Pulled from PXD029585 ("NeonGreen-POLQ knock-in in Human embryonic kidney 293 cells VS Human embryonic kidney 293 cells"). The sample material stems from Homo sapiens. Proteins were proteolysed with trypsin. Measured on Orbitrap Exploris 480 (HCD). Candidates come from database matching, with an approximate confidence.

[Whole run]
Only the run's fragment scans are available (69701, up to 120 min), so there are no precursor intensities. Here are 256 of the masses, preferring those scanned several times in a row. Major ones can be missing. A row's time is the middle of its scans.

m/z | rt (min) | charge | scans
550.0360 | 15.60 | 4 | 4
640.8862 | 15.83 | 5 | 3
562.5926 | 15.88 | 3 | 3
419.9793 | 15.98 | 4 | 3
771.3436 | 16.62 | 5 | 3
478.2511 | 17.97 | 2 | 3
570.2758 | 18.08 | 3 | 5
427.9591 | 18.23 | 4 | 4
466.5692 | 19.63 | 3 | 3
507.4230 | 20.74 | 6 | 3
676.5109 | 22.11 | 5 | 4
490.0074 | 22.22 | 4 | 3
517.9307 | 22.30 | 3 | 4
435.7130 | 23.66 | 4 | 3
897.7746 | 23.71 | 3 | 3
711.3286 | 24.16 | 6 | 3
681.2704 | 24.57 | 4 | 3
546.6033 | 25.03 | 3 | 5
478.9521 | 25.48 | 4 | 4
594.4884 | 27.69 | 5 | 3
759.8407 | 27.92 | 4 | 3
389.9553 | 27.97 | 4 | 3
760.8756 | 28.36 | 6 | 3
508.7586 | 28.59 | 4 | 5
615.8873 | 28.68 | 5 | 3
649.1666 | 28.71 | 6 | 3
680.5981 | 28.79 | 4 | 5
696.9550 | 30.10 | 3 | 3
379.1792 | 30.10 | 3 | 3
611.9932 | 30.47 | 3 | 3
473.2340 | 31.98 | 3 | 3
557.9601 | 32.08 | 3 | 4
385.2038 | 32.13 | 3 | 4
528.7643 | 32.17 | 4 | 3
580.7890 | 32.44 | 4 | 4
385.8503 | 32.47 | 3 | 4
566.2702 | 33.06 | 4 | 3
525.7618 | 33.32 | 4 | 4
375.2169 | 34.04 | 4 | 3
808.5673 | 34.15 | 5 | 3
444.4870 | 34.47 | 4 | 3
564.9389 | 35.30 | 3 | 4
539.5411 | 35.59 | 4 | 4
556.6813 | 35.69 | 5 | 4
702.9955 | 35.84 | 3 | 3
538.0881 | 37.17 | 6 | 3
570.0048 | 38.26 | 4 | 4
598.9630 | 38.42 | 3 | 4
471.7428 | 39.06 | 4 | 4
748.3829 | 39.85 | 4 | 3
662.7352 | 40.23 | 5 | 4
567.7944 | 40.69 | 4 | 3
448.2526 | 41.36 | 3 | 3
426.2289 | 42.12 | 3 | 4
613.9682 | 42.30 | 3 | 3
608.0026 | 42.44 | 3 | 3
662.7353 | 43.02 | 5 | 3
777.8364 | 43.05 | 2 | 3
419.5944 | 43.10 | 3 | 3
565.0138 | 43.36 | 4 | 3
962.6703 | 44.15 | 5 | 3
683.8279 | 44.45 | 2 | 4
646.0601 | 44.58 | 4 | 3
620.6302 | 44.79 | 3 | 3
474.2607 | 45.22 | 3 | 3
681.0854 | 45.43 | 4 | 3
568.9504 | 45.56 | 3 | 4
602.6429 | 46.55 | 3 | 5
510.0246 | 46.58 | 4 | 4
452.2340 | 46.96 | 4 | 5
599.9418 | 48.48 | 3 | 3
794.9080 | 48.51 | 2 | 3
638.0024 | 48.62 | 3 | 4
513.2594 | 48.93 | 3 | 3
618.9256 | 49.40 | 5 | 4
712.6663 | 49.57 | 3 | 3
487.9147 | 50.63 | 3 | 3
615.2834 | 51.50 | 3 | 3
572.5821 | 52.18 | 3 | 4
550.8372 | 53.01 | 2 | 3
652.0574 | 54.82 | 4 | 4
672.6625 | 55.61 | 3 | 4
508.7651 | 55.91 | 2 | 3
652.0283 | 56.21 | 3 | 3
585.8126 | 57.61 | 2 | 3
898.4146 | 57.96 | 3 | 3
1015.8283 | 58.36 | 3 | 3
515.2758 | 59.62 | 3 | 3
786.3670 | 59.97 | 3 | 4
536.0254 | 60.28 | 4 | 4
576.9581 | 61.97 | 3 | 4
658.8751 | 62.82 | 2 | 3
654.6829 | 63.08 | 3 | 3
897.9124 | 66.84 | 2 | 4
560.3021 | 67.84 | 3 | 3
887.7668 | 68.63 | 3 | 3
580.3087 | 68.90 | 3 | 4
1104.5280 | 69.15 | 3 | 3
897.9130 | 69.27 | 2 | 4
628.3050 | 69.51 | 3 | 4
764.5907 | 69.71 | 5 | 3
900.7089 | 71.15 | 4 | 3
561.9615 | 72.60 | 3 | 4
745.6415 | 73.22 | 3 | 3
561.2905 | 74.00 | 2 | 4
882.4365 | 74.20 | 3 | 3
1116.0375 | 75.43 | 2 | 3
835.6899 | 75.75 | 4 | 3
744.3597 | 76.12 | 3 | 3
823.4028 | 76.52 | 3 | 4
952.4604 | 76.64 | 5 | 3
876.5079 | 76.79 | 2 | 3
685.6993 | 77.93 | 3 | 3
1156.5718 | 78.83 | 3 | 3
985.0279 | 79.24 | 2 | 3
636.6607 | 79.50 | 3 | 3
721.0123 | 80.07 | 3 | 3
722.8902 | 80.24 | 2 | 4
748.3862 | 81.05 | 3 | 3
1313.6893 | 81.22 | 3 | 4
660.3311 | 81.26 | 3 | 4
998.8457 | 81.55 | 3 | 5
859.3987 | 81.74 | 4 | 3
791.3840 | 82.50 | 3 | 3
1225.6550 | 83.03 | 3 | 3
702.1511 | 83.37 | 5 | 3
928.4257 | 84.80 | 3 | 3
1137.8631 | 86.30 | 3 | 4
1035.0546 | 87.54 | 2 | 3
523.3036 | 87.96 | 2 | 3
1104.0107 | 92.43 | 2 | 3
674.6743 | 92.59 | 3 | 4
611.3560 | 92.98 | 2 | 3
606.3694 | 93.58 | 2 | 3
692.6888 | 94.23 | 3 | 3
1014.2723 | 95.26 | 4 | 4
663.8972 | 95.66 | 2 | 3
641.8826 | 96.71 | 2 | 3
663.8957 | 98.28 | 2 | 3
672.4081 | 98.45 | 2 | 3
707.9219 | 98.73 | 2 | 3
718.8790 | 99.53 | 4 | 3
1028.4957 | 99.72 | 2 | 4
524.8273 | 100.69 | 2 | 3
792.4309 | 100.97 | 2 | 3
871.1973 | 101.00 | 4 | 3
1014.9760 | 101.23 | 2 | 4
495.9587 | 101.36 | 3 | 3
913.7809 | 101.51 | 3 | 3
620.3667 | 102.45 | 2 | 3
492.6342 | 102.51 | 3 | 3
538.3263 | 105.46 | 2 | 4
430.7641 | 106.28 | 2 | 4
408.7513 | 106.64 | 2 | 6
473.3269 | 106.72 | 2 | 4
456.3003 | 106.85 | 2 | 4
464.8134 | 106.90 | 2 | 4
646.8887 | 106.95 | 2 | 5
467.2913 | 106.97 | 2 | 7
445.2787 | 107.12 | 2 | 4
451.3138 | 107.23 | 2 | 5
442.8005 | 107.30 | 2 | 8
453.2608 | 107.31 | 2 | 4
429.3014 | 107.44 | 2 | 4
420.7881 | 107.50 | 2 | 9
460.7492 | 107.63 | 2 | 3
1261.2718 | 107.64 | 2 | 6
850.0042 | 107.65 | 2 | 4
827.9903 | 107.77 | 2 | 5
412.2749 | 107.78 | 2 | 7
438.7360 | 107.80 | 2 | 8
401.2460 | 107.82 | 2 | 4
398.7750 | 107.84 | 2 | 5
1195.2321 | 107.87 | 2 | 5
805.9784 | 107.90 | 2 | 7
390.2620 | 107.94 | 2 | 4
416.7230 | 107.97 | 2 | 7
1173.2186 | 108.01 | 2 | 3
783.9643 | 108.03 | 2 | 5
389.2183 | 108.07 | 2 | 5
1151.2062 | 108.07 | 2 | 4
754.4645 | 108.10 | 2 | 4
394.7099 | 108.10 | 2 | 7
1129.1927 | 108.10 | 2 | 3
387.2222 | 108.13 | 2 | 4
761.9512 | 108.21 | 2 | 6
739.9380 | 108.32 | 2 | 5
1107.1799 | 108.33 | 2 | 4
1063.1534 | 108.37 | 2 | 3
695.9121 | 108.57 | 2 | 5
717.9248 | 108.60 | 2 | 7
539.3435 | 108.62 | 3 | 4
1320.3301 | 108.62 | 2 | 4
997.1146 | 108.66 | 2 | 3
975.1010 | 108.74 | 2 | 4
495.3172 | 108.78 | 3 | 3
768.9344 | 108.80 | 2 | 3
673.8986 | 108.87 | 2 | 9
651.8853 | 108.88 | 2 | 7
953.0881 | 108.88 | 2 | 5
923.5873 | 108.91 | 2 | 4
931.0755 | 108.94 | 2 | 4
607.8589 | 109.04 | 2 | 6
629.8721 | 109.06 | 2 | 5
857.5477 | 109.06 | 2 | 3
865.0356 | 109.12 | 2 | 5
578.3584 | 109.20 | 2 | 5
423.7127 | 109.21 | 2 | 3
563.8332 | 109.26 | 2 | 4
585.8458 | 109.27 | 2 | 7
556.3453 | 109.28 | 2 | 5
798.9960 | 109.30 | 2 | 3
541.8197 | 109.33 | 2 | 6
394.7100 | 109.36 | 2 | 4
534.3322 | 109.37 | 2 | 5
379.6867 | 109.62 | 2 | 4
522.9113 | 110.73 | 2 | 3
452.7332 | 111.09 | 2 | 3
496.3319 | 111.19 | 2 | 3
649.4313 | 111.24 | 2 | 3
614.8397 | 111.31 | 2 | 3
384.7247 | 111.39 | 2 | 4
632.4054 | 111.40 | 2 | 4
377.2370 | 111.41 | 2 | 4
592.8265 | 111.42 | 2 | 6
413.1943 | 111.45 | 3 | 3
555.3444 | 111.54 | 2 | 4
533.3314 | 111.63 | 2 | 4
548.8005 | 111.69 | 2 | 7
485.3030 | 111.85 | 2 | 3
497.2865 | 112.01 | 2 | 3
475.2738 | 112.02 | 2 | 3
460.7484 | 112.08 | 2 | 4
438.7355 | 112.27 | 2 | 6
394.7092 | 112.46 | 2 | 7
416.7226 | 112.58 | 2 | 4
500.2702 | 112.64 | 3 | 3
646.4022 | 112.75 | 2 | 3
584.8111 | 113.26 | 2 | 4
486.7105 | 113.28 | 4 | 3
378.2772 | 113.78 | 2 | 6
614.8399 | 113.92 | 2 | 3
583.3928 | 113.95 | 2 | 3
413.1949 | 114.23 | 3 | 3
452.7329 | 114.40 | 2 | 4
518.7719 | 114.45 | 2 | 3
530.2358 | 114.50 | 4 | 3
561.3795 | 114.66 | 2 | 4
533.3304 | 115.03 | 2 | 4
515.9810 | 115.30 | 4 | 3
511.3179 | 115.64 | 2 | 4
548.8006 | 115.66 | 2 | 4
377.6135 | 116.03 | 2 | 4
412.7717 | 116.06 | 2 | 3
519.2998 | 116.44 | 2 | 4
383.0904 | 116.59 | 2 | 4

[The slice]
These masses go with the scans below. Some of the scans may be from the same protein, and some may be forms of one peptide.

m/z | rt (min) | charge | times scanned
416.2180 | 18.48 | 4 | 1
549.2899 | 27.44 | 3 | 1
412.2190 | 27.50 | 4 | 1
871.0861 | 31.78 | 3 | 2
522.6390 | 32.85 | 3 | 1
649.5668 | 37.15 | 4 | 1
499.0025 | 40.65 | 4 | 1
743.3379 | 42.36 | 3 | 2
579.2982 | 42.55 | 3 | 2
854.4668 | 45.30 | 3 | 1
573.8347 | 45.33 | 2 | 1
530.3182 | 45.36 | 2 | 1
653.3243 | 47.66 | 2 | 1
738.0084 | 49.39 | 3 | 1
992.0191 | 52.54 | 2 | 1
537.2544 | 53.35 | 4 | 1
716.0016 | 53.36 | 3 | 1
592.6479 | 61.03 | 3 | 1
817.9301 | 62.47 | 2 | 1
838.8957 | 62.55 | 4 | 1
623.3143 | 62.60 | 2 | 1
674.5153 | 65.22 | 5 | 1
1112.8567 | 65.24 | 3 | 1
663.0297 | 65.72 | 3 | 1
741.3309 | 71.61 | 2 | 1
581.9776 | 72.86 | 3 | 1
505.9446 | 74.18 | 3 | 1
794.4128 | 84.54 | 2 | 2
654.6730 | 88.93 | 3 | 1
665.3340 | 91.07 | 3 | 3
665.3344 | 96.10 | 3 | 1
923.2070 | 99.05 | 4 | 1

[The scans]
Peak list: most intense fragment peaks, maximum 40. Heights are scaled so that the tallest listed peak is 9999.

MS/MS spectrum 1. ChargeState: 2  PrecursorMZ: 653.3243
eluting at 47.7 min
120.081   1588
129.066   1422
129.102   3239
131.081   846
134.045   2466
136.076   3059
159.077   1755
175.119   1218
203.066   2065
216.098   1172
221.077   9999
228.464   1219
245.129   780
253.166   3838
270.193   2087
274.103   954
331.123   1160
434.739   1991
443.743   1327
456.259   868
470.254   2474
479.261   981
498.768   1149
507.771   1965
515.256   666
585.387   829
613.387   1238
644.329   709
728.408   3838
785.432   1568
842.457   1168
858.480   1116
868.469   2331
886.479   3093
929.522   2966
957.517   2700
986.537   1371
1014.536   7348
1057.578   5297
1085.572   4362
Best candidate: LRPFVDGTAGASD - secure
Fragment matches: y(2) = 221.077; b(10) = 1014.536; a(11) = 1057.578; b(11) = 1085.572; b(2)-NH3 = 253.166; b(6) = 728.408; b(8) = 886.479; a(9) = 929.522; b(9) = 957.517; b(9)-H2O²⁺ = 470.254; y(1) = 134.045; b(8)-H2O = 868.469; b(2) = 270.193; y(2)-H2O = 203.066; b(8)-H2O²⁺ = 434.739; b(10)²⁺ = 507.771; internal-GT = 159.077; imm F = 120.081; b(7) = 785.432; internal-AG = 129.066; a(10) = 986.537; b(8)²⁺ = 443.743; b(5) = 613.387; internal-GAS = 216.098; y(4)-H2O = 331.123; b(10)-H2O²⁺ = 498.768; a(8) = 858.480; b(9)²⁺ = 479.261; y(3)-H2O = 274.103; internal-GT-CO = 131.081; a(5) = 585.387; internal-PF = 245.129

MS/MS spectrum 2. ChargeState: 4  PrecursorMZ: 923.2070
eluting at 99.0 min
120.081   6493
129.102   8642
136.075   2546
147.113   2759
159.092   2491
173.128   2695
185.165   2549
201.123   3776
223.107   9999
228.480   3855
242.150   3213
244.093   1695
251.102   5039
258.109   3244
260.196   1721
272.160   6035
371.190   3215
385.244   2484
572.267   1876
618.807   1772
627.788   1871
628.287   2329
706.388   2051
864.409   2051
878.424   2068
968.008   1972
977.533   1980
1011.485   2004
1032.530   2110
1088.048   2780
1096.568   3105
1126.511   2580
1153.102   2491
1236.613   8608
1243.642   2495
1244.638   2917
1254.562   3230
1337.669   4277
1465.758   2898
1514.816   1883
Best candidate: SYLEKQDFDQMLQEIQEVKTPEELETFMLK - probable
Fragment matches: a(2) = 223.107; y(1)-H2O = 129.102; y(10) = 1236.613; imm F = 120.081; b(2) = 251.102; y(11) = 1337.669; internal-QE = 258.109; b(10) = 1254.562; internal-LQE = 371.190; internal-LQ = 242.150; y(18)²⁺ = 1096.568; y(12) = 1465.758; y(18)-NH3²⁺ = 1088.048; y(1) = 147.113; b(9) = 1126.511; imm Y = 136.075; y(19)²⁺ = 1153.102; b(10)²⁺ iso1 = 628.287; y(17)²⁺ = 1032.530; b(7) = 864.409; b(8) = 1011.485; y(16)²⁺ = 968.008; b(10)²⁺ = 627.788; y(10)²⁺ = 618.807; y(2) = 260.196; internal-QD = 244.093

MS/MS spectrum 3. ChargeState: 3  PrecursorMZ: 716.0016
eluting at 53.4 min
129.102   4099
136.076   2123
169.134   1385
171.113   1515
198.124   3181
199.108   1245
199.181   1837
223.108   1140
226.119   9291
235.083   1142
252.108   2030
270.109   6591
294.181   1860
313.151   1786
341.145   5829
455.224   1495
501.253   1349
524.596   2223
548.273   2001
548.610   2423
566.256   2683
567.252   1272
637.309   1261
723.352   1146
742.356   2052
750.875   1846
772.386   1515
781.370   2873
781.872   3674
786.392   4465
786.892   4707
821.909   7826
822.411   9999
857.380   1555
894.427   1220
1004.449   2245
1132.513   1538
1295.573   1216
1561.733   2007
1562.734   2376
Best candidate: NHQETLKYQFDAFYGER - probable
Fragment matches: y(8) = 1004.449; imm Y = 136.076; y(6) = 742.356; b(2) = 252.108; y(7) = 857.380; y(9) = 1132.513; y(10) = 1295.573; b(6) = 723.352; b(2)-NH3 = 235.083

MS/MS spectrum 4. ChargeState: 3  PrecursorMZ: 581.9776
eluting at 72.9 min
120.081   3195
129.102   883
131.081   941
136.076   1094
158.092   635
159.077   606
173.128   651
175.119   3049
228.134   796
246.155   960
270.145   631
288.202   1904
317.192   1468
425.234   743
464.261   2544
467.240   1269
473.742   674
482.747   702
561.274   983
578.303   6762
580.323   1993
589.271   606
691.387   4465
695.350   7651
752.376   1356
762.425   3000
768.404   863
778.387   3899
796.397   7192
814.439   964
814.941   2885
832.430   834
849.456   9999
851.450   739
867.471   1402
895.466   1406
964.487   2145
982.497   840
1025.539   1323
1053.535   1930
Best candidate: RFYLDTVSALNFAAR - secure
Fragment matches: y(8) = 849.456; b(5) = 695.350; b(6) = 796.397; y(5) = 578.303; y(6) = 691.387; b(6)-H2O = 778.387; imm F = 120.081; y(1) = 175.119; y(7) = 762.425; y(4) = 464.261; b(8)-H2O = 964.487; b(4) = 580.323; b(9) = 1053.535; y(3) = 317.192; b(7) = 895.466; a(7) = 867.471; a(9) = 1025.539; b(3) = 467.240; imm Y = 136.076; y(5)-NH3 = 561.274; y(2) = 246.155; internal-SA-CO = 131.081; a(6) = 768.404; b(8) = 982.497; y(8)-NH3 = 832.430; internal-LN = 228.134; y(8)²⁺ = 425.234; b(8)-H2O²⁺ = 482.747; y(1)-NH3 = 158.092; internal-SA = 159.077

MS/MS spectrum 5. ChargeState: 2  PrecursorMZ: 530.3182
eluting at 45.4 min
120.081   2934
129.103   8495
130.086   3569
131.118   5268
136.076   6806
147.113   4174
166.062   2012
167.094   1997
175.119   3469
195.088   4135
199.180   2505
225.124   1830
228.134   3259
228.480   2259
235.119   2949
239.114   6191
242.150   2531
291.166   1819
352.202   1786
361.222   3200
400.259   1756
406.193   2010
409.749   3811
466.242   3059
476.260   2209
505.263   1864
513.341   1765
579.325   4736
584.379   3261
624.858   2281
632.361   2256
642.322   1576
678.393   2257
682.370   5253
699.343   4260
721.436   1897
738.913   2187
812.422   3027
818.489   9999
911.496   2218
Best candidate: LQPHALGPVK - secure
Fragment matches: y(8) = 818.489; y(1)-H2O = 129.103; y(1) = 147.113; y(8)²⁺ = 409.749; y(1)-NH3 = 130.086; y(6) = 584.379; y(7)²⁺ = 361.222; b(2) = 242.150; b(4) = 476.260; y(7) = 721.436; b(2)-NH3 = 225.124; y(5) = 513.341; y(4) = 400.259

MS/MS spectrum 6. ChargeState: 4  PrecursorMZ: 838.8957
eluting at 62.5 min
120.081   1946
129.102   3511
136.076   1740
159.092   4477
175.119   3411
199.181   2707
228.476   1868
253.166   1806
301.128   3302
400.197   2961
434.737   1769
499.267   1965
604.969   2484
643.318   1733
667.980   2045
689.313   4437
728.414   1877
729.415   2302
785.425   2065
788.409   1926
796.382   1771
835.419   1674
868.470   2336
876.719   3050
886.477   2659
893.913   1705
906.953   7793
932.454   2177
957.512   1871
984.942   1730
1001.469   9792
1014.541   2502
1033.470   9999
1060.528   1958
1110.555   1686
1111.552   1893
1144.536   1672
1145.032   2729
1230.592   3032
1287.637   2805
Best candidate: LRPFVDGTAGASDPPC[+31.9898]VRGMDSCSLEIANWR - outside chance / LRPFVDGTAGASDPPCVRGMDSC[+31.9898]SLEIANWR - outside chance
Fragment matches for the leading candidate: y(18)²⁺ = 1033.470; imm W = 159.092; y(18)³⁺ = 689.313; y(1) = 175.119; internal-NW = 301.128; b(13) = 1287.637; b(8) = 886.477; b(10) = 1014.541; b(8)-H2O = 868.470; b(7) = 785.425; b(10)-NH3²⁺ = 499.267; imm F = 120.081; y(6) = 788.409; b(6) = 728.414; b(9) = 957.512; b(2)-NH3 = 253.166; b(8)-H2O²⁺ = 434.737; y(17)²⁺ = 984.942

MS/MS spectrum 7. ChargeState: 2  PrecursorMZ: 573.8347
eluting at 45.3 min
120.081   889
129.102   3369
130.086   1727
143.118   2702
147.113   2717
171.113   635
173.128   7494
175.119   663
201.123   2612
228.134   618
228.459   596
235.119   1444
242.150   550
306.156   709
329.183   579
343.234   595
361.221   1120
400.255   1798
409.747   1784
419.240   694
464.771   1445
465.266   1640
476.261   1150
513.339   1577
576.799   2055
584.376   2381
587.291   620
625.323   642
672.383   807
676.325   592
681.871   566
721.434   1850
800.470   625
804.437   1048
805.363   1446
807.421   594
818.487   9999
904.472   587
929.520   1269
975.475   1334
Relative to scan 5, the neutral mass is about 87.03 Da heavier. Recurring here: scan 5's y(1), y(4), y(5), y(6), y(7), y(7)²⁺, y(8) and y(8)²⁺. Moved by the same mass: scan 5's b(2) to 329.183 (b(3) here).
Best candidate: SLQPHALGPVK - secure
Fragment matches: y(8) = 818.487; a(2) = 173.128; y(1)-H2O = 129.102; y(1) = 147.113; internal-LG-CO = 143.118; b(2) = 201.123; y(6) = 584.376; y(7) = 721.434; y(4) = 400.255; y(8)²⁺ = 409.747; y(1)-NH3 = 130.086; y(9)-NH3²⁺ = 465.266; y(5) = 513.339; internal-PH = 235.119; y(9)-NH3 = 929.520; internal-LQPH = 476.261; y(7)²⁺ = 361.221; b(8) = 804.437; internal-PHA = 306.156; internal-PHAL = 419.240; internal-LG = 171.113; y(3) = 343.234; b(3) = 329.183; internal-LQ = 242.150

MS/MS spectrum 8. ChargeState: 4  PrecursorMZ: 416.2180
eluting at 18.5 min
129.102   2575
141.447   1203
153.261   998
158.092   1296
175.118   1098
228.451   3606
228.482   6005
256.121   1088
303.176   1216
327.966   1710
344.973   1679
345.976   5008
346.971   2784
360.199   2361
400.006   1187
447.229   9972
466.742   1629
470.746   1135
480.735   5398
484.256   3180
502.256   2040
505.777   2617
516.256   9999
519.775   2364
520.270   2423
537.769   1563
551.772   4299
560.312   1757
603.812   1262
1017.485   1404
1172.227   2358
Best candidate: RREM[+15.9949]AAASAAAISGAGR - probable
Fragment matches: b(10)²⁺ = 516.256; y(5) = 447.229; b(9)²⁺ = 480.735; b(11)²⁺ = 551.772; y(4) = 360.199; y(6) = 560.312; y(1)-NH3 = 158.092; y(3) = 303.176; y(1) = 175.118

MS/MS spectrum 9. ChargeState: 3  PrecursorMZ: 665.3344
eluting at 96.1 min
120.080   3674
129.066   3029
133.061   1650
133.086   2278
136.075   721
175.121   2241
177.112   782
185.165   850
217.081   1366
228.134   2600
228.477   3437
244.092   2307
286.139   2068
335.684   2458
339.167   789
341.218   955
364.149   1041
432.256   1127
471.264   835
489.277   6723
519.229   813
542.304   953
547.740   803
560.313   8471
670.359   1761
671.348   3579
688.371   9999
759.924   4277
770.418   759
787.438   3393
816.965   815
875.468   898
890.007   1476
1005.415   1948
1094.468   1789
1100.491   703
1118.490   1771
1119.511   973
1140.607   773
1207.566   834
Best candidate: QNM[+15.9949]FLHGSYILREDVR - uncertain
Fragment matches: imm F = 120.080; y(6) = 787.438; y(1) = 175.121; b(9) = 1094.468; b(10) = 1207.566; b(9)²⁺ = 547.740; y(6)-NH3 = 770.418; imm Y = 136.075

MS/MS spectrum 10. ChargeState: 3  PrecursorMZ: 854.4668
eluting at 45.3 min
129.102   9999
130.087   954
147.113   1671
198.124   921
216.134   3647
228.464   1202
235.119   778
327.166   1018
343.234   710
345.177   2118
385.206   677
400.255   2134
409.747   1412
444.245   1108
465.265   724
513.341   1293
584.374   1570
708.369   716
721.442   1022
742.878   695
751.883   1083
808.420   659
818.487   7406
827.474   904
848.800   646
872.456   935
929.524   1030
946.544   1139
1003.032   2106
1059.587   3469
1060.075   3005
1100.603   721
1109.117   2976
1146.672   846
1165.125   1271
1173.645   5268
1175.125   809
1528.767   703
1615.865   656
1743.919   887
Relative to scan 7, the neutral mass is about 1414.72 Da heavier. The peaks in common include that scan's y(1), y(3), y(4), y(5), y(6), y(7), y(8) and y(8)²⁺. Moved by the same mass: that scan's b(2) to 1615.865 (b(14) here), b(3) to 1743.919 (b(15) here).
Best candidate: SKEVINRPFTNESLQPHALGPVK - secure
Fragment matches: y(1)-H2O = 129.102; y(8) = 818.487; y(21)²⁺ = 1173.645; b(2) = 216.134; y(19)²⁺ = 1059.587; y(20)²⁺ = 1109.117; y(4) = 400.255; b(3) = 345.177; y(18)²⁺ = 1003.032; y(1) = 147.113; y(6) = 584.374; y(8)²⁺ = 409.747; y(5) = 513.341; y(21)-NH3²⁺ = 1165.125; y(9) = 946.544; b(4) = 444.245; b(13)²⁺ = 751.883; y(9)-NH3 = 929.524; y(7) = 721.442; b(3)-H2O = 327.166; y(1)-NH3 = 130.087; b(15)²⁺ = 872.456; b(2)-H2O = 198.124; b(7) = 827.474; b(15) = 1743.919; y(11) = 1146.672; internal-PH = 235.119; y(9)-NH3²⁺ = 465.265; y(20)-NH3²⁺ = 1100.603; b(12)²⁺ = 708.369; y(3) = 343.234; b(13)-H2O²⁺ = 742.878; b(14)²⁺ = 808.420; b(14) = 1615.865; parent-NH3³⁺ = 848.800

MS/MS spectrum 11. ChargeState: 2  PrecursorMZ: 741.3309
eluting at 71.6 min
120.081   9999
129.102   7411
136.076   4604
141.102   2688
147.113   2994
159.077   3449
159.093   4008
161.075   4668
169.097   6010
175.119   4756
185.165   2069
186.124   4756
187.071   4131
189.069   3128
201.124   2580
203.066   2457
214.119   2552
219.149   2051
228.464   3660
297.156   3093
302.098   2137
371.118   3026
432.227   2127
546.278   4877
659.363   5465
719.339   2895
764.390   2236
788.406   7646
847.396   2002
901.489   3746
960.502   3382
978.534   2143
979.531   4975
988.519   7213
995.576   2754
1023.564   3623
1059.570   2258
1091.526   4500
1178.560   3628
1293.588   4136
Best candidate: GMDSCSLEIANWR - secure
Fragment matches: y(6) = 788.406; y(8) = 988.519; y(5) = 659.363; y(4) = 546.278; y(1) = 175.119; a(2) = 161.075; y(9) = 1091.526; y(11) = 1293.588; imm W = 159.093; y(7) = 901.489; y(10) = 1178.560; b(2) = 189.069

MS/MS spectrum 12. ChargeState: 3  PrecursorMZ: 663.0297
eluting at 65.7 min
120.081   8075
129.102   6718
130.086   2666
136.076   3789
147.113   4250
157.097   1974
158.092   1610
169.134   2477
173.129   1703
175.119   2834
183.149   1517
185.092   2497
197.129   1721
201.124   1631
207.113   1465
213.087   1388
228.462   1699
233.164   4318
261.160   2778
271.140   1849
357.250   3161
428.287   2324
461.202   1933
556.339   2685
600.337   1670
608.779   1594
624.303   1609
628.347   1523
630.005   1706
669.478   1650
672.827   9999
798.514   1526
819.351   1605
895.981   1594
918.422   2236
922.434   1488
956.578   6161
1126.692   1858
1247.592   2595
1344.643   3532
Best candidate: VPSFETAEGIGTELKAPLK - secure
Fragment matches: imm F = 120.081; y(1)-H2O = 129.102; y(9) = 956.578; y(1) = 147.113; y(3) = 357.250; y(1)-NH3 = 130.086; a(2) = 169.134; y(4) = 428.287; b(9) = 918.422; internal-PSFE = 461.202; y(11) = 1126.692; b(2) = 197.129; y(18)³⁺ = 630.005; y(17)²⁺ = 895.981; y(7) = 798.514

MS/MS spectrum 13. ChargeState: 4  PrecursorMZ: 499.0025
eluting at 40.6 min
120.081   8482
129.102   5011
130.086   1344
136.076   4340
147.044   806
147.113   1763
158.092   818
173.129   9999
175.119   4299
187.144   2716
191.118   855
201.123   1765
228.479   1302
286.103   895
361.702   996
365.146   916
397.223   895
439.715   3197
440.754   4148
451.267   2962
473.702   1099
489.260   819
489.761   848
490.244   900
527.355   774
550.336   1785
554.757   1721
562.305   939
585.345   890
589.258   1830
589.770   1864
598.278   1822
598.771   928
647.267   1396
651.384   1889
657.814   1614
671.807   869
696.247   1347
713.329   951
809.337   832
Best candidate: RRSPHEDTESFTVYLR - secure
Fragment matches: internal-TV-CO = 173.129; imm F = 120.081; imm Y = 136.076; y(1) = 175.119; b(7)²⁺ = 439.715; y(3) = 451.267; y(5) = 651.384; b(10)-NH3²⁺ = 589.770; b(10)²⁺ = 598.278; y(4) = 550.336; internal-TV = 201.123; b(9)²⁺ = 554.757; b(12)-H2O²⁺ = 713.329; b(8)²⁺ = 490.244; b(11)²⁺ = 671.807; y(1)-NH3 = 158.092

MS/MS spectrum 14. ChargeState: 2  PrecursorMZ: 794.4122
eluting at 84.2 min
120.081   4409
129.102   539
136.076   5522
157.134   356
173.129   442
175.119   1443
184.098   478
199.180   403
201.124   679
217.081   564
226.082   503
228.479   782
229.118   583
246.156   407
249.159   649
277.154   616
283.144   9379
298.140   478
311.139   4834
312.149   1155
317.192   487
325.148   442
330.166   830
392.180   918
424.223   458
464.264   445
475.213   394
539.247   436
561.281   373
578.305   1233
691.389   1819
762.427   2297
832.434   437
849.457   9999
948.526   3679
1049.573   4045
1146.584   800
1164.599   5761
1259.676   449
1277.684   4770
Compared with scan 4, the neutral mass is about 156.10 Da lighter. The peaks in common include that scan's y(1), y(2), y(3), y(4), y(5), y(6), y(7) and y(8). Shifted by that mass: scan 4's b(3) to 311.139 (b(2) here), b(4) to 424.223 (b(3) here), b(5) to 539.247 (b(4) here).
Best candidate: FYLDTVSALNFAAR - secure
Fragment matches: y(8) = 849.457; a(2) = 283.144; y(11) = 1164.599; imm Y = 136.076; b(2) = 311.139; y(12) = 1277.684; imm F = 120.081; y(10) = 1049.573; y(9) = 948.526; y(7) = 762.427; y(6) = 691.389; y(1) = 175.119; y(5) = 578.305; internal-YLD = 392.180; internal-LDT = 330.166; y(11)-H2O = 1146.584; internal-TV = 201.124; internal-YL-CO = 249.159; internal-YL = 277.154; internal-LD = 229.118; internal-DT = 217.081; y(3) = 317.192; b(3) = 424.223; y(12)-H2O = 1259.676; y(4) = 464.264; internal-TV-CO = 173.129; y(8)-NH3 = 832.434; b(4) = 539.247; y(2) = 246.156; y(5)-NH3 = 561.281

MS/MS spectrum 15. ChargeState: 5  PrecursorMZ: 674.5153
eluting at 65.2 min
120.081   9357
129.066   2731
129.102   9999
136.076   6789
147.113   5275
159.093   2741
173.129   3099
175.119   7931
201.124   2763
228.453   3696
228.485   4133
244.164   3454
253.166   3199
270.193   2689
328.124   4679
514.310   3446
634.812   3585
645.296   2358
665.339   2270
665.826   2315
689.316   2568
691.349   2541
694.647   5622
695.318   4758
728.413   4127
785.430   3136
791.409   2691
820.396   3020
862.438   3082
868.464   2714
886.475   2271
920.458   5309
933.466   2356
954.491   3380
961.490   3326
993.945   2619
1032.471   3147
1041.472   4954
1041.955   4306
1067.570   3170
Best candidate: LRPFVDGTAGASDPPCVRGM[+15.9949]DSCSLEIANW[+31.9898]R - outside chance
Fragment matches: imm F = 120.081; y(1) = 175.119; y(18)³⁺ = 694.647; b(18)²⁺ = 920.458; y(18)²⁺ = 1041.472; b(6) = 728.413; b(4) = 514.310; b(2)-NH3 = 253.166; b(11)-H2O = 1067.570; y(18)-H2O²⁺ = 1032.471; b(7) = 785.430; internal-SL-CO = 173.129; y(6) = 820.396; internal-SL = 201.124; imm W = 159.093; internal-AG = 129.066; b(8)-H2O = 868.464; b(2) = 270.193; y(5) = 691.349; y(7) = 933.466; b(8) = 886.475

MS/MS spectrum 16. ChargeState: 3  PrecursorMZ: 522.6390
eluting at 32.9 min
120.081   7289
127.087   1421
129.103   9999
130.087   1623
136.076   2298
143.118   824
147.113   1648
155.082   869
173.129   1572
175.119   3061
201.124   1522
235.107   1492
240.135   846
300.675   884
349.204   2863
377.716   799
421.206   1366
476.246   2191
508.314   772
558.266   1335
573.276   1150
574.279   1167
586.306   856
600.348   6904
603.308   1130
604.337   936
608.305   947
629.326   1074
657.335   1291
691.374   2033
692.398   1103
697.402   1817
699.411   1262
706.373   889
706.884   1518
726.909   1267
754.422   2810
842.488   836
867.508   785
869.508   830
Best candidate: LSQKELLGPPEAKR - secure
Fragment matches: y(5) = 600.348; y(1) = 175.119; y(6)²⁺ = 349.204; y(7) = 754.422; y(6) = 697.402; a(2) = 173.129; b(2) = 201.124; y(13)²⁺ = 726.909; b(6) = 699.411; y(5)²⁺ = 300.675; b(8) = 869.508; y(7)²⁺ = 377.716; y(8) = 867.508

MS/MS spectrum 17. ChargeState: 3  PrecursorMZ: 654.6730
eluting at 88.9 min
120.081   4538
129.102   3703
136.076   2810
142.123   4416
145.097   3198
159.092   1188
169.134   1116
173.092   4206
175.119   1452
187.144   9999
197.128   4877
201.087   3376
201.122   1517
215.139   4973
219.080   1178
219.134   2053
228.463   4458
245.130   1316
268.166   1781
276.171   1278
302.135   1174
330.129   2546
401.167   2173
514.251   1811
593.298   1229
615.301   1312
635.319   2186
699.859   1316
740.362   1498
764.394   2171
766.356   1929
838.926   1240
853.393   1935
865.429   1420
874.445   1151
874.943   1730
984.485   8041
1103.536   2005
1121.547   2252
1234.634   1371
Best candidate: ITAEEALLHPFFKDMSL - secure
Fragment matches: a(2) = 187.144; y(8) = 984.485; b(2) = 215.139; b(2)-H2O = 197.128; imm F = 120.081; internal-TA = 173.092; internal-AE = 201.087; internal-TA-CO = 145.097; internal-AEE = 330.129; y(9) = 1121.547; internal-PFFKD = 635.319; internal-AEEA = 401.167; y(2) = 219.134; y(9)-H2O = 1103.536; internal-PFFKDM = 766.356; b(3)-H2O = 268.166; y(15)²⁺ iso1 = 874.943; y(2)-H2O = 201.122; y(6) = 740.362; y(15)-H2O²⁺ = 865.429; y(10) = 1234.634; internal-PF = 245.130; b(6) = 615.301; internal-FK = 276.171; y(14)²⁺ = 838.926; y(5) = 593.298; internal-MS = 219.080; internal-TAE = 302.135; y(15)²⁺ = 874.445

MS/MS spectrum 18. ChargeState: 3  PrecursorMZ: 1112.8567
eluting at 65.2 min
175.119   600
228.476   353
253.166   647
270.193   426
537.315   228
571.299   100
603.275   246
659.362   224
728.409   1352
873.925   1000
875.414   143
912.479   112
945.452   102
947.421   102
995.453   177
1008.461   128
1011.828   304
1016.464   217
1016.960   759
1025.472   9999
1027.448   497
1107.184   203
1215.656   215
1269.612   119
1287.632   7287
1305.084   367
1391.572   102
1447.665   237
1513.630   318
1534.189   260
Best candidate: LRPFVDGTAGASDPPCVRGM[+15.9949]DSCSLEIANWR - uncertain
Fragment matches: y(18)²⁺ = 1025.472; b(13) = 1287.632; b(6) = 728.409; y(18)-NH3²⁺ = 1016.960; b(2)-NH3 = 253.166; y(1) = 175.119; b(2) = 270.193; y(25)²⁺ = 1305.084; y(29)²⁺ = 1534.189; y(5) = 659.362; y(18)-H2O²⁺ = 1016.464; parent-NH3³⁺ = 1107.184; b(13)-H2O = 1269.612

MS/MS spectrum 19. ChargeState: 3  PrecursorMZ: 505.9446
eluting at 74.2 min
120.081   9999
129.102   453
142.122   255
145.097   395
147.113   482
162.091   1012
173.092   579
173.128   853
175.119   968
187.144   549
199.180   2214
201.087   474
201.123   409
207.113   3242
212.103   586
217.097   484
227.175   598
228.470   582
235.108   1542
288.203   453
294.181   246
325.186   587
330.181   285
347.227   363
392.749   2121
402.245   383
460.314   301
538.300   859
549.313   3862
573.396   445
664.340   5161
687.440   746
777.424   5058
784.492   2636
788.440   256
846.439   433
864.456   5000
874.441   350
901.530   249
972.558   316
Relative to scan 17, the neutral mass is about 446.19 Da lighter. Moved by the same mass: scan 17's y(5) to 147.113 (y(1) here), y(6) to 294.181 (y(2) here), y(8) to 538.300 (y(4) here), y(10) to 788.440 (y(6) here).
Best candidate: ITAEEALLHPFFK - secure
Fragment matches: imm F = 120.081; y(4) = 538.300; a(2) = 187.144; y(1) = 147.113; y(1)-H2O = 129.102; y(8) = 972.558; y(6) = 788.440; y(7) = 901.530; y(2) = 294.181
Further peaks fit a co-eluting peptide: LLPNLLSLK/2 at m/z 505.83, with b(2) = 227.175; y(3) = 347.227; y(4) = 460.314; y(5) = 573.396; y(6) = 687.440; y(7) = 784.492

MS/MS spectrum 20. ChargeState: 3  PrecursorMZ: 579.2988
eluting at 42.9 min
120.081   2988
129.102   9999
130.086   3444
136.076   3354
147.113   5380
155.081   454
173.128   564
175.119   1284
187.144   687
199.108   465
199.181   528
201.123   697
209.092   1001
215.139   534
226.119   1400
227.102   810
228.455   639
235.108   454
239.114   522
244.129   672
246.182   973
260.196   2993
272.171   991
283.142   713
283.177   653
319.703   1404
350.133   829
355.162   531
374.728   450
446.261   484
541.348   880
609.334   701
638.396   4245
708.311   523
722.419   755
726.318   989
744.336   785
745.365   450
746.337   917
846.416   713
Best candidate: THTM[+15.9949]LGSPEQPGVIPR - probable
Fragment matches: y(6) = 638.396; y(6)²⁺ = 319.703; y(1) = 175.119; y(2) = 272.171; b(7)-H2O = 726.318; y(5) = 541.348; b(7) = 744.336; b(2) = 239.114

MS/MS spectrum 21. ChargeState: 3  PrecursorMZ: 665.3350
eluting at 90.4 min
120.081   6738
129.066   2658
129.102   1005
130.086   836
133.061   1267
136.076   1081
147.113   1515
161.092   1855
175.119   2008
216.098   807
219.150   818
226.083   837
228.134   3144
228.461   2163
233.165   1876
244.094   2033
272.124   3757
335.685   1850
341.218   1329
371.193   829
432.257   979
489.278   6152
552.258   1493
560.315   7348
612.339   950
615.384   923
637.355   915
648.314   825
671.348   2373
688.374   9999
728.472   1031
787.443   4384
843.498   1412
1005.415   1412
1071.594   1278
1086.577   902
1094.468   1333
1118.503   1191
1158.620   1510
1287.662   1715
Best candidate: QNM[+15.9949]FLHGSYILREDVR - uncertain
Fragment matches: imm F = 120.081; y(6) = 787.443; y(1) = 175.119; b(9) = 1094.468; imm Y = 136.076; b(2)-NH3 = 226.083

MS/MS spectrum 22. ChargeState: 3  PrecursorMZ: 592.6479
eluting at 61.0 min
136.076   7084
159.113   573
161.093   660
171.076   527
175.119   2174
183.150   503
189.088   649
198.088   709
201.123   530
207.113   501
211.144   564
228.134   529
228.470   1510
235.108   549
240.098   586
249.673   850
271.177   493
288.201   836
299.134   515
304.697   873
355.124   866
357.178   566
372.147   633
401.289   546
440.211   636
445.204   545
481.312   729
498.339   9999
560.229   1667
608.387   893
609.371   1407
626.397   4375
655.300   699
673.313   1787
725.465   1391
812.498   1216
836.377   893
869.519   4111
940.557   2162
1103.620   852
Best candidate: STQQDIYAGSVQPILR - secure
Fragment matches: y(4) = 498.339; imm Y = 136.076; y(5) = 626.397; y(8) = 869.519; y(1) = 175.119; y(9) = 940.557; b(6) = 673.313; b(5) = 560.229; y(5)-NH3 = 609.371; y(6) = 725.465; y(7) = 812.498; b(7) = 836.377; y(10) = 1103.620; y(4)²⁺ = 249.673; y(2) = 288.201; y(4)-NH3 = 481.312; b(6)-H2O = 655.300; a(2) = 161.093; b(2) = 189.088; internal-QDI = 357.178; internal-PI = 211.144; internal-YA = 235.108; y(3) = 401.289; b(4) = 445.204; internal-VQ = 228.134; b(2)-H2O = 171.076; b(3)-H2O = 299.134; internal-PI-CO = 183.150; internal-YA-CO = 207.113; y(2)-NH3 = 271.177

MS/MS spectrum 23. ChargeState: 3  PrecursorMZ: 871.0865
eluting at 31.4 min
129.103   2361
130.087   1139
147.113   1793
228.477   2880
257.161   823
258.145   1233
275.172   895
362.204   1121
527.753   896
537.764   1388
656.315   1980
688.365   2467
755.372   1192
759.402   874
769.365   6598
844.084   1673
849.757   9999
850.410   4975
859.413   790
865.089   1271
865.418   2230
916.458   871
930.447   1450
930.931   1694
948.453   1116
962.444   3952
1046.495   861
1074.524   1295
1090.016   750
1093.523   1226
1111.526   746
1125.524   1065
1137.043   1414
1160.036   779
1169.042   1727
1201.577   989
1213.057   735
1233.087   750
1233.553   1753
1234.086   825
Best candidate: RARGPEEEEIGSPEPM[+15.9949]AAPASASQK - probable
Fragment matches: parent-CH4SO³⁺ = 849.757; b(14)²⁺ = 769.365; b(18)²⁺ = 962.444; y(7) = 688.365; y(1)-H2O = 129.103; parent-NH3³⁺ = 865.418; b(12)²⁺ = 656.315; y(1) = 147.113; b(23)²⁺ = 1169.042; y(11)²⁺ = 537.764; y(11) = 1074.524; parent-H2O³⁺ = 865.089; y(2)-NH3 = 258.145; y(1)-NH3 = 130.087; y(3) = 362.204; b(22)²⁺ = 1125.524; b(9)²⁺ = 527.753; y(2) = 275.172; y(8) = 759.402; b(20)²⁺ = 1046.495; y(2)-H2O = 257.161; b(23)-H2O²⁺ = 1160.036; b(24)²⁺ = 1233.087; b(21)²⁺ = 1090.016

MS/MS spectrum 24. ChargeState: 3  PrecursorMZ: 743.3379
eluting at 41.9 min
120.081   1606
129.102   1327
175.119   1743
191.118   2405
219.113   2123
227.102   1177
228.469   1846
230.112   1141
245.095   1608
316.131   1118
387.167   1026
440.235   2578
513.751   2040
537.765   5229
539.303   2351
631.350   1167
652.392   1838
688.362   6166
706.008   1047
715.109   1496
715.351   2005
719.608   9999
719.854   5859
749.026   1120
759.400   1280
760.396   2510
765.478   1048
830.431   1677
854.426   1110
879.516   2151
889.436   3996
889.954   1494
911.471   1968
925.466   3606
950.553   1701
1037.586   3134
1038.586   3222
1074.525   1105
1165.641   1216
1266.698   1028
Compared with scan 23, the neutral mass is about 383.25 Da lighter. The peaks in common include that scan's y(7), y(8), y(11) and y(11)²⁺.
Best candidate: GPEEEEIGSPEPM[+15.9949]AAPASASQK - uncertain
Fragment matches: y(7) = 688.362; y(11)²⁺ = 537.765; y(9) = 830.431; y(1)-H2O = 129.102; y(8) = 759.400; y(11) = 1074.525
Further peaks fit a co-eluting peptide: AFTQSANLIVHQR/2 at m/z 742.90, with y(1) = 175.119; b(2) = 219.113; y(3) = 440.235; y(4) = 539.303; y(5) = 652.392; y(7) = 879.516; y(8) = 950.553; y(9) = 1037.586; y(10) = 1165.641; y(11) = 1266.698

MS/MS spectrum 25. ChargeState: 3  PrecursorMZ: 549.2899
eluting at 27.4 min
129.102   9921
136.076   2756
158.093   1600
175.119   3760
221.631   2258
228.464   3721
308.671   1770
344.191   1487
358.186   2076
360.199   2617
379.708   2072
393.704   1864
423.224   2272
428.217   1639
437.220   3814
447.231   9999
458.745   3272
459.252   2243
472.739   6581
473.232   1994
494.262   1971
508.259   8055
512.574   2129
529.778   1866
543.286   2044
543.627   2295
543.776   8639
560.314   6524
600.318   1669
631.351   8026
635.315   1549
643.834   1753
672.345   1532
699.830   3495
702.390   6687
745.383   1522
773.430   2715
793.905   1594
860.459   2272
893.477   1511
Against scan 8, the neutral mass is about 16.00 Da lighter. The peaks in common include scan 8's y(1), y(4), y(5) and y(6). Shifted by that mass, divided by the ion's charge: that scan's b(9)²⁺ to 472.739, b(10)²⁺ to 508.259, b(11)²⁺ to 543.776.
Best candidate: RREMAAASAAAISGAGR - secure
Fragment matches: y(5) = 447.231; b(11)²⁺ = 543.776; b(10)²⁺ = 508.259; y(7) = 631.351; y(8) = 702.390; b(9)²⁺ = 472.739; y(6) = 560.314; b(8)²⁺ = 437.220; y(1) = 175.119; y(9) = 773.430; y(4) = 360.199; y(10) = 860.459; b(3)²⁺ = 221.631; b(6)²⁺ = 358.186; parent-H2O³⁺ = 543.286; b(7)²⁺ = 393.704; b(13)²⁺ = 643.834; b(12)²⁺ = 600.318; b(8)-H2O²⁺ = 428.217; y(1)-NH3 = 158.093; b(13)-NH3²⁺ = 635.315; b(14)²⁺ = 672.345; y(16)²⁺ = 745.383

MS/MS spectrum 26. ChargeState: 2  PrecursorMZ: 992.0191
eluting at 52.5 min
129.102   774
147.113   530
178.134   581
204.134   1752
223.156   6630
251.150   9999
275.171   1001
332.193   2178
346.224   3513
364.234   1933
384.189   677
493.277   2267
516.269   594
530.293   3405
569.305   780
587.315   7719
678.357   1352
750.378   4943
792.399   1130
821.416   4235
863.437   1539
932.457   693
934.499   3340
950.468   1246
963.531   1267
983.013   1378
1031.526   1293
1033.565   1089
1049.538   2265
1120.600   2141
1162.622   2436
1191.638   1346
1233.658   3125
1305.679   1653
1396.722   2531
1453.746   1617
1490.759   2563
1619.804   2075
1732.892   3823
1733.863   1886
Best candidate: HLLEGQNASVLAYGPTGAGK - secure
Fragment matches: b(2) = 251.150; y(7) = 587.315; a(2) = 223.156; y(8) = 750.378; y(9) = 821.416; y(18) = 1732.892; b(3)-H2O = 346.224; y(6) = 530.293; y(10) = 934.499; b(12) = 1233.658; y(16) = 1490.759; b(13) = 1396.722; b(11) = 1162.622; b(4) = 493.277; b(10) = 1049.538; y(4) = 332.193; y(12) = 1120.600; y(17) = 1619.804; b(3) = 364.234; y(2) = 204.134; y(14) = 1305.679; b(14) = 1453.746; b(8) = 863.437; parent-H2O²⁺ = 983.013; b(6) = 678.357; y(13) = 1191.638; b(10)-H2O = 1031.526; b(9) = 950.468; b(7) = 792.399; y(11) = 1033.565; y(3) = 275.171; y(7)-H2O = 569.305; y(1)-H2O = 129.102; b(9)-H2O = 932.457; internal-PTGAG = 384.189; b(10)-H2O²⁺ = 516.269; y(1) = 147.113

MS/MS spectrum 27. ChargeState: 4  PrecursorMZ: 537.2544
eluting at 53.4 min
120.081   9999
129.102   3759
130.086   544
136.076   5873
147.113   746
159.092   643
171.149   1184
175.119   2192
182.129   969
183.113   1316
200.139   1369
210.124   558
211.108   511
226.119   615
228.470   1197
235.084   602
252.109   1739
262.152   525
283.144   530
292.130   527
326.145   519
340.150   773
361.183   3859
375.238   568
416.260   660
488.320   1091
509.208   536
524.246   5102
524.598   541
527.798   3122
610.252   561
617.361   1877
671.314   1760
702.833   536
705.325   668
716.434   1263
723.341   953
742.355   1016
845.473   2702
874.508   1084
Same neutral mass as scan 3, at another charge and at about the same time. Recurring here: scan 3's b(2), b(6) and y(6).
Best candidate: NHQETLKYQFDAFYGER - secure
Fragment matches: imm F = 120.081; imm Y = 136.076; y(4) = 524.246; y(3) = 361.183; y(1) = 175.119; y(5) = 671.314; b(2) = 252.109; y(6) = 742.355; b(6) = 723.341; b(6)-H2O = 705.325; b(2)-NH3 = 235.084; b(5) = 610.252; b(4) = 509.208; b(11)²⁺ = 702.833; internal-YQ = 292.130
Further peaks fit a co-eluting peptide: QVEVELLSR/2 at m/z 536.80, with y(2) = 262.152; y(3) = 375.238; y(4) = 488.320; y(5) = 617.361; y(6) = 716.434; y(7) = 845.473

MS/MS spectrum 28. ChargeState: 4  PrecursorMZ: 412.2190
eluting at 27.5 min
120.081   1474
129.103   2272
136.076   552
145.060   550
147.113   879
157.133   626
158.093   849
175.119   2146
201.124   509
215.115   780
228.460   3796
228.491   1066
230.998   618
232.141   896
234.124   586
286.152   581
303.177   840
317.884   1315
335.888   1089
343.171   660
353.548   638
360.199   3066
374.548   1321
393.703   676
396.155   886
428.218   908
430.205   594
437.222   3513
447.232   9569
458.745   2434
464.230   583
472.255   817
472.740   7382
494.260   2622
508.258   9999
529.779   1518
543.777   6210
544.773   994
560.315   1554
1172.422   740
Same neutral mass as scan 25, at another charge and at about the same time. The peaks in common include that scan's b(8)²⁺, b(9)²⁺, b(10)²⁺, b(11)²⁺, y(1), y(4), y(5) and y(6).
Best candidate: RREMAAASAAAISGAGR - secure
Fragment matches: b(10)²⁺ = 508.258; y(5) = 447.232; b(9)²⁺ = 472.740; b(11)²⁺ = 543.777; b(8)²⁺ = 437.222; y(4) = 360.199; y(1) = 175.119; y(6) = 560.315; b(8)-H2O²⁺ = 428.218; y(2) = 232.141; y(1)-NH3 = 158.093; y(3) = 303.177; y(2)-NH3 = 215.115; b(7)²⁺ = 393.703; y(4)-NH3 = 343.171; y(5)-NH3 = 430.205; b(9)-NH3²⁺ = 464.230; y(3)-NH3 = 286.152; internal-SG = 145.060; internal-IS = 201.124

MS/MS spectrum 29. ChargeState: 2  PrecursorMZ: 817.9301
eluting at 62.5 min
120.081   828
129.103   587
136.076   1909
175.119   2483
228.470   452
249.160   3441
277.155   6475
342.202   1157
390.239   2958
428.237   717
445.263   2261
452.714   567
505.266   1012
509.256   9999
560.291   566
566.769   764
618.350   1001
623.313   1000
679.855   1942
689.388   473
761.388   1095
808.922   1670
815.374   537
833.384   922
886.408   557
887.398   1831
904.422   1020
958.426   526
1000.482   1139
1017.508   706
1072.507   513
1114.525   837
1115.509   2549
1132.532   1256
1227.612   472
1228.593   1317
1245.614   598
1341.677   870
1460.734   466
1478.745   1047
Best candidate: LYLIDLAGSEDNRR - secure
Fragment matches: y(9)²⁺ = 509.256; b(2) = 277.155; a(2) = 249.160; b(3) = 390.239; y(10)-NH3 = 1115.509; y(1) = 175.119; y(3) = 445.263; y(12)²⁺ = 679.855; imm Y = 136.076; y(8)-NH3 = 887.398; parent-H2O²⁺ = 808.922; y(11)-NH3 = 1228.593; y(10) = 1132.532; internal-LID = 342.202; y(9)-NH3 = 1000.482; y(13)²⁺ = 761.388; y(8) = 904.422; internal-YLID = 505.266; b(5) = 618.350; y(11)²⁺ = 623.313; y(7) = 833.384; y(12)-NH3 = 1341.677; y(10)-H2O = 1114.525; y(10)²⁺ = 566.769; y(3)-NH3 = 428.237; y(9) = 1017.508; y(11) = 1245.614; y(8)²⁺ = 452.714; y(4) = 560.291; y(8)-H2O = 886.408; y(7)-H2O = 815.374; y(11)-H2O = 1227.612; b(13) = 1460.734

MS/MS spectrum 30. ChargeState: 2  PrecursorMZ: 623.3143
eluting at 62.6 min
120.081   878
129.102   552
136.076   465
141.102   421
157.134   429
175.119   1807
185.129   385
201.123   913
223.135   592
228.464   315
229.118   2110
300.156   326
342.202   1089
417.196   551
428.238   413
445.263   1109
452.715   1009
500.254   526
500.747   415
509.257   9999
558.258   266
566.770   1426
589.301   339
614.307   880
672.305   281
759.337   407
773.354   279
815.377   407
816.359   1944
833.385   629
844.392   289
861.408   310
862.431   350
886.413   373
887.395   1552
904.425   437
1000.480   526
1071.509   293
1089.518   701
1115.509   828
Compared with scan 29, the neutral mass is about 389.23 Da lighter. Shared peaks include scan 29's y(1), y(3), y(7), y(8), y(8)²⁺, y(9)²⁺ and y(10)²⁺. Moved by the same mass: scan 29's b(5) to 229.118 (b(2) here), b(13) to 1071.509 (b(10) here).
Best candidate: IDLAGSEDNRR - secure
Fragment matches: y(9)²⁺ = 509.257; b(2) = 229.118; y(7)-NH3 = 816.359; y(1) = 175.119; y(8)-NH3 = 887.395; y(10)²⁺ = 566.770; y(3) = 445.263; b(3) = 342.202; y(8)²⁺ = 452.715; a(2) = 201.123; parent-H2O²⁺ = 614.307; y(10)-NH3 = 1115.509; y(7) = 833.385; y(7)²⁺ = 417.196; y(9)-NH3 = 1000.480; y(9)-H2O²⁺ = 500.254; y(8) = 904.425; internal-LA-CO = 157.134; y(9)-NH3²⁺ = 500.747; y(3)-NH3 = 428.238; y(6)-NH3 = 759.337; y(7)-H2O = 815.377; internal-LA = 185.129; y(8)-H2O = 886.413; internal-DLA = 300.156; b(10) = 1071.509; y(5)-NH3 = 672.305; y(10)-NH3²⁺ = 558.258

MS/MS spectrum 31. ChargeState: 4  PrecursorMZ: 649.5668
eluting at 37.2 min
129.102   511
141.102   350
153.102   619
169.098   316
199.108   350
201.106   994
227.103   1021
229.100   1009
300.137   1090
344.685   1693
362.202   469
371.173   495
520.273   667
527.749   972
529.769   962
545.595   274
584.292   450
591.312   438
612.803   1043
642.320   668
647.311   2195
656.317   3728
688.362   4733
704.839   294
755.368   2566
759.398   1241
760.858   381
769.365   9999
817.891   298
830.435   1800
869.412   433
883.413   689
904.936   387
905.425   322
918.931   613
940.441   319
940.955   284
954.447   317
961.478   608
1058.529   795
Compared with scan 23, the neutral mass is about 16.00 Da lighter. Recurring here: that scan's b(9)²⁺, b(12)²⁺, b(14)²⁺, y(3), y(7) and y(8). Shifted by that mass, divided by the ion's charge: scan 23's b(18)²⁺ to 954.447, y(11) to 1058.529, y(11)²⁺ to 529.769.
Best candidate: RARGPEEEEIGSPEPMAAPASASQK - secure
Fragment matches: b(14)²⁺ = 769.365; y(7) = 688.362; b(12)²⁺ = 656.317; b(12)-H2O²⁺ = 647.311; y(9) = 830.435; y(7)²⁺ = 344.685; y(8) = 759.398; internal-PMA = 300.137; b(11)²⁺ = 612.803; internal-PE = 227.103; internal-PM = 229.100; internal-PM-CO = 201.106; b(9)²⁺ = 527.749; y(11)²⁺ = 529.769; y(11) = 1058.529; b(16)²⁺ = 883.413; y(5) = 520.273; b(17)²⁺ = 918.931; y(10) = 961.478; y(1)-H2O = 129.102; internal-PMAA = 371.173; y(3) = 362.202; b(10)²⁺ = 584.292; y(6) = 591.312; b(14)-NH3²⁺ = 760.858; internal-PE-CO = 199.108; internal-AP-CO = 141.102; b(18)²⁺ = 954.447; internal-AP = 169.098; b(15)²⁺ = 817.891; b(13)²⁺ = 704.839; b(15)³⁺ = 545.595

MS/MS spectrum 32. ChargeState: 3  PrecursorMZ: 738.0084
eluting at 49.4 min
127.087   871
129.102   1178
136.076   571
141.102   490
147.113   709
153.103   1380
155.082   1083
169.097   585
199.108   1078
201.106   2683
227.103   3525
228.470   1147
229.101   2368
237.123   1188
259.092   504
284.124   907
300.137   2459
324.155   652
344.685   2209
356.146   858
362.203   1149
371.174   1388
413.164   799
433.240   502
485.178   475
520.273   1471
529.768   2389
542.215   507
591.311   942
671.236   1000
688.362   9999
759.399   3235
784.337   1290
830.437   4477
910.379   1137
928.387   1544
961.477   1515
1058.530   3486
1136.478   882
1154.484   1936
Against scan 31, the neutral mass is about 383.23 Da lighter. Shared peaks include that scan's y(6), y(7), y(7)²⁺, y(8), y(9), y(10), y(11) and y(11)²⁺.
Best candidate: GPEEEEIGSPEPMAAPASASQK - secure
Fragment matches: y(7) = 688.362; y(9) = 830.437; internal-PE = 227.103; y(11) = 1058.530; y(8) = 759.399; internal-PM-CO = 201.106; internal-PMA = 300.137; y(11)²⁺ = 529.768; internal-PM = 229.101; y(7)²⁺ = 344.685; b(11) = 1154.484; b(9) = 928.387; y(10) = 961.477; y(5) = 520.273; internal-PMAA = 371.174; b(7) = 784.337; y(1)-H2O = 129.102; y(3) = 362.203; b(9)-H2O = 910.379; b(2) = 155.082; internal-PE-CO = 199.108; y(6) = 591.311; b(3) = 284.124; b(11)-H2O = 1136.478; a(2) = 127.087; internal-PEE = 356.146; b(4) = 413.164; y(1) = 147.113; internal-PEP = 324.155; internal-AP = 169.097; b(5) = 542.215; internal-EE = 259.092; y(4) = 433.240; internal-AP-CO = 141.102

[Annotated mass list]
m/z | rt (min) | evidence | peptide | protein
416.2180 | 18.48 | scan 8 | RREM[+15.9949]AAASAAAISGAGR | KIF22
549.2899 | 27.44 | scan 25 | RREMAAASAAAISGAGR | KIF22
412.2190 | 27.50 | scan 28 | RREMAAASAAAISGAGR | KIF22
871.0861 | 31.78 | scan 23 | RARGPEEEEIGSPEPM[+15.9949]AAPASASQK | KIF22
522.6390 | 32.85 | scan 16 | LSQKELLGPPEAKR | KIF22
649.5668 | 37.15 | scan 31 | RARGPEEEEIGSPEPMAAPASASQK | KIF22
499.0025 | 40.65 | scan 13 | RRSPHEDTESFTVYLR | SLC30A9
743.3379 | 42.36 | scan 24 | GPEEEEIGSPEPM[+15.9949]AAPASASQK (uncertain) | KIF22, if the peptide is right
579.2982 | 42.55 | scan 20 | THTM[+15.9949]LGSPEQPGVIPR | KIF22
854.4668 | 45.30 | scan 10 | SKEVINRPFTNESLQPHALGPVK | KIF22
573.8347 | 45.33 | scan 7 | SLQPHALGPVK | KIF22
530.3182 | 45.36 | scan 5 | LQPHALGPVK | KIF22
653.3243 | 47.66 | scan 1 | LRPFVDGTAGASD | KIF22
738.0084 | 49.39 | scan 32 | GPEEEEIGSPEPMAAPASASQK | KIF22
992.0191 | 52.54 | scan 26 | HLLEGQNASVLAYGPTGAGK | KIF22
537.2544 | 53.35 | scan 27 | NHQETLKYQFDAFYGER | KIF22
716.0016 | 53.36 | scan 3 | NHQETLKYQFDAFYGER | KIF22
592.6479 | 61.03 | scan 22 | STQQDIYAGSVQPILR | KIF22
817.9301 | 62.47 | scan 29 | LYLIDLAGSEDNRR | KIF22
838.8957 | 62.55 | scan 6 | LRPFVDGTAGASDPPC[+31.9898]VRGMDSCSLEIANWR (only a guess) | KIF22, if the peptide is right
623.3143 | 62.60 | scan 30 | IDLAGSEDNRR | KIF22
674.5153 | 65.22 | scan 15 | LRPFVDGTAGASDPPCVRGM[+15.9949]DSCSLEIANW[+31.9898]R (only a guess) | KIF22, if the peptide is right
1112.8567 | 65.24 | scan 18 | LRPFVDGTAGASDPPCVRGM[+15.9949]DSCSLEIANWR (uncertain) | KIF22, if the peptide is right
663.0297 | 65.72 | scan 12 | VPSFETAEGIGTELKAPLK | SLC30A9
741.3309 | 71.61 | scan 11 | GMDSCSLEIANWR | KIF22
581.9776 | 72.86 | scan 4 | RFYLDTVSALNFAAR | KIF22
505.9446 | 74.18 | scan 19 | ITAEEALLHPFFK | CDC7
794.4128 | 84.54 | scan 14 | FYLDTVSALNFAAR | KIF22
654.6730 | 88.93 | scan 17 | ITAEEALLHPFFKDMSL | CDC7
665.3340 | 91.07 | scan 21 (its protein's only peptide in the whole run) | QNM[+15.9949]FLHGSYILREDVR (uncertain) | PRKG1, if the peptide is right (rests on one peptide)
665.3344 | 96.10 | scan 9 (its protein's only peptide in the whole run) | QNM[+15.9949]FLHGSYILREDVR (uncertain) | PRKG1, if the peptide is right (rests on one peptide)
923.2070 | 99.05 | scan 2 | SYLEKQDFDQMLQEIQEVKTPEELETFMLK | SLC30A9

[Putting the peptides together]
- Scans 1, 3, 4, 5, 7, 8, 10, 11, 14, 16, 20, 22, 23, 25, 26, 27, 28, 29, 30, 31 and 32: 17 peptides of Kinesin-like protein KIF22 (KIF22, Q14807). These scans cover residues 11-27, 50-62, 68-149, 270-283 and 350-425 of its 665 residues. Scans 6, 15, 18 and 24 may belong here too.
- Scans 2, 12 and 13: 3 peptides of Proton-coupled zinc antiporter SLC30A9, mitochondrial (SLC30A9, Q6PML9). These scans cover residues 86-104, 155-170 and 504-533 of its 568 residues.
- Scans 17 and 19: 2 peptides of Cell division cycle 7-related protein kinase (CDC7, O00311). These scans cover residues 558-574 of its 574 residues.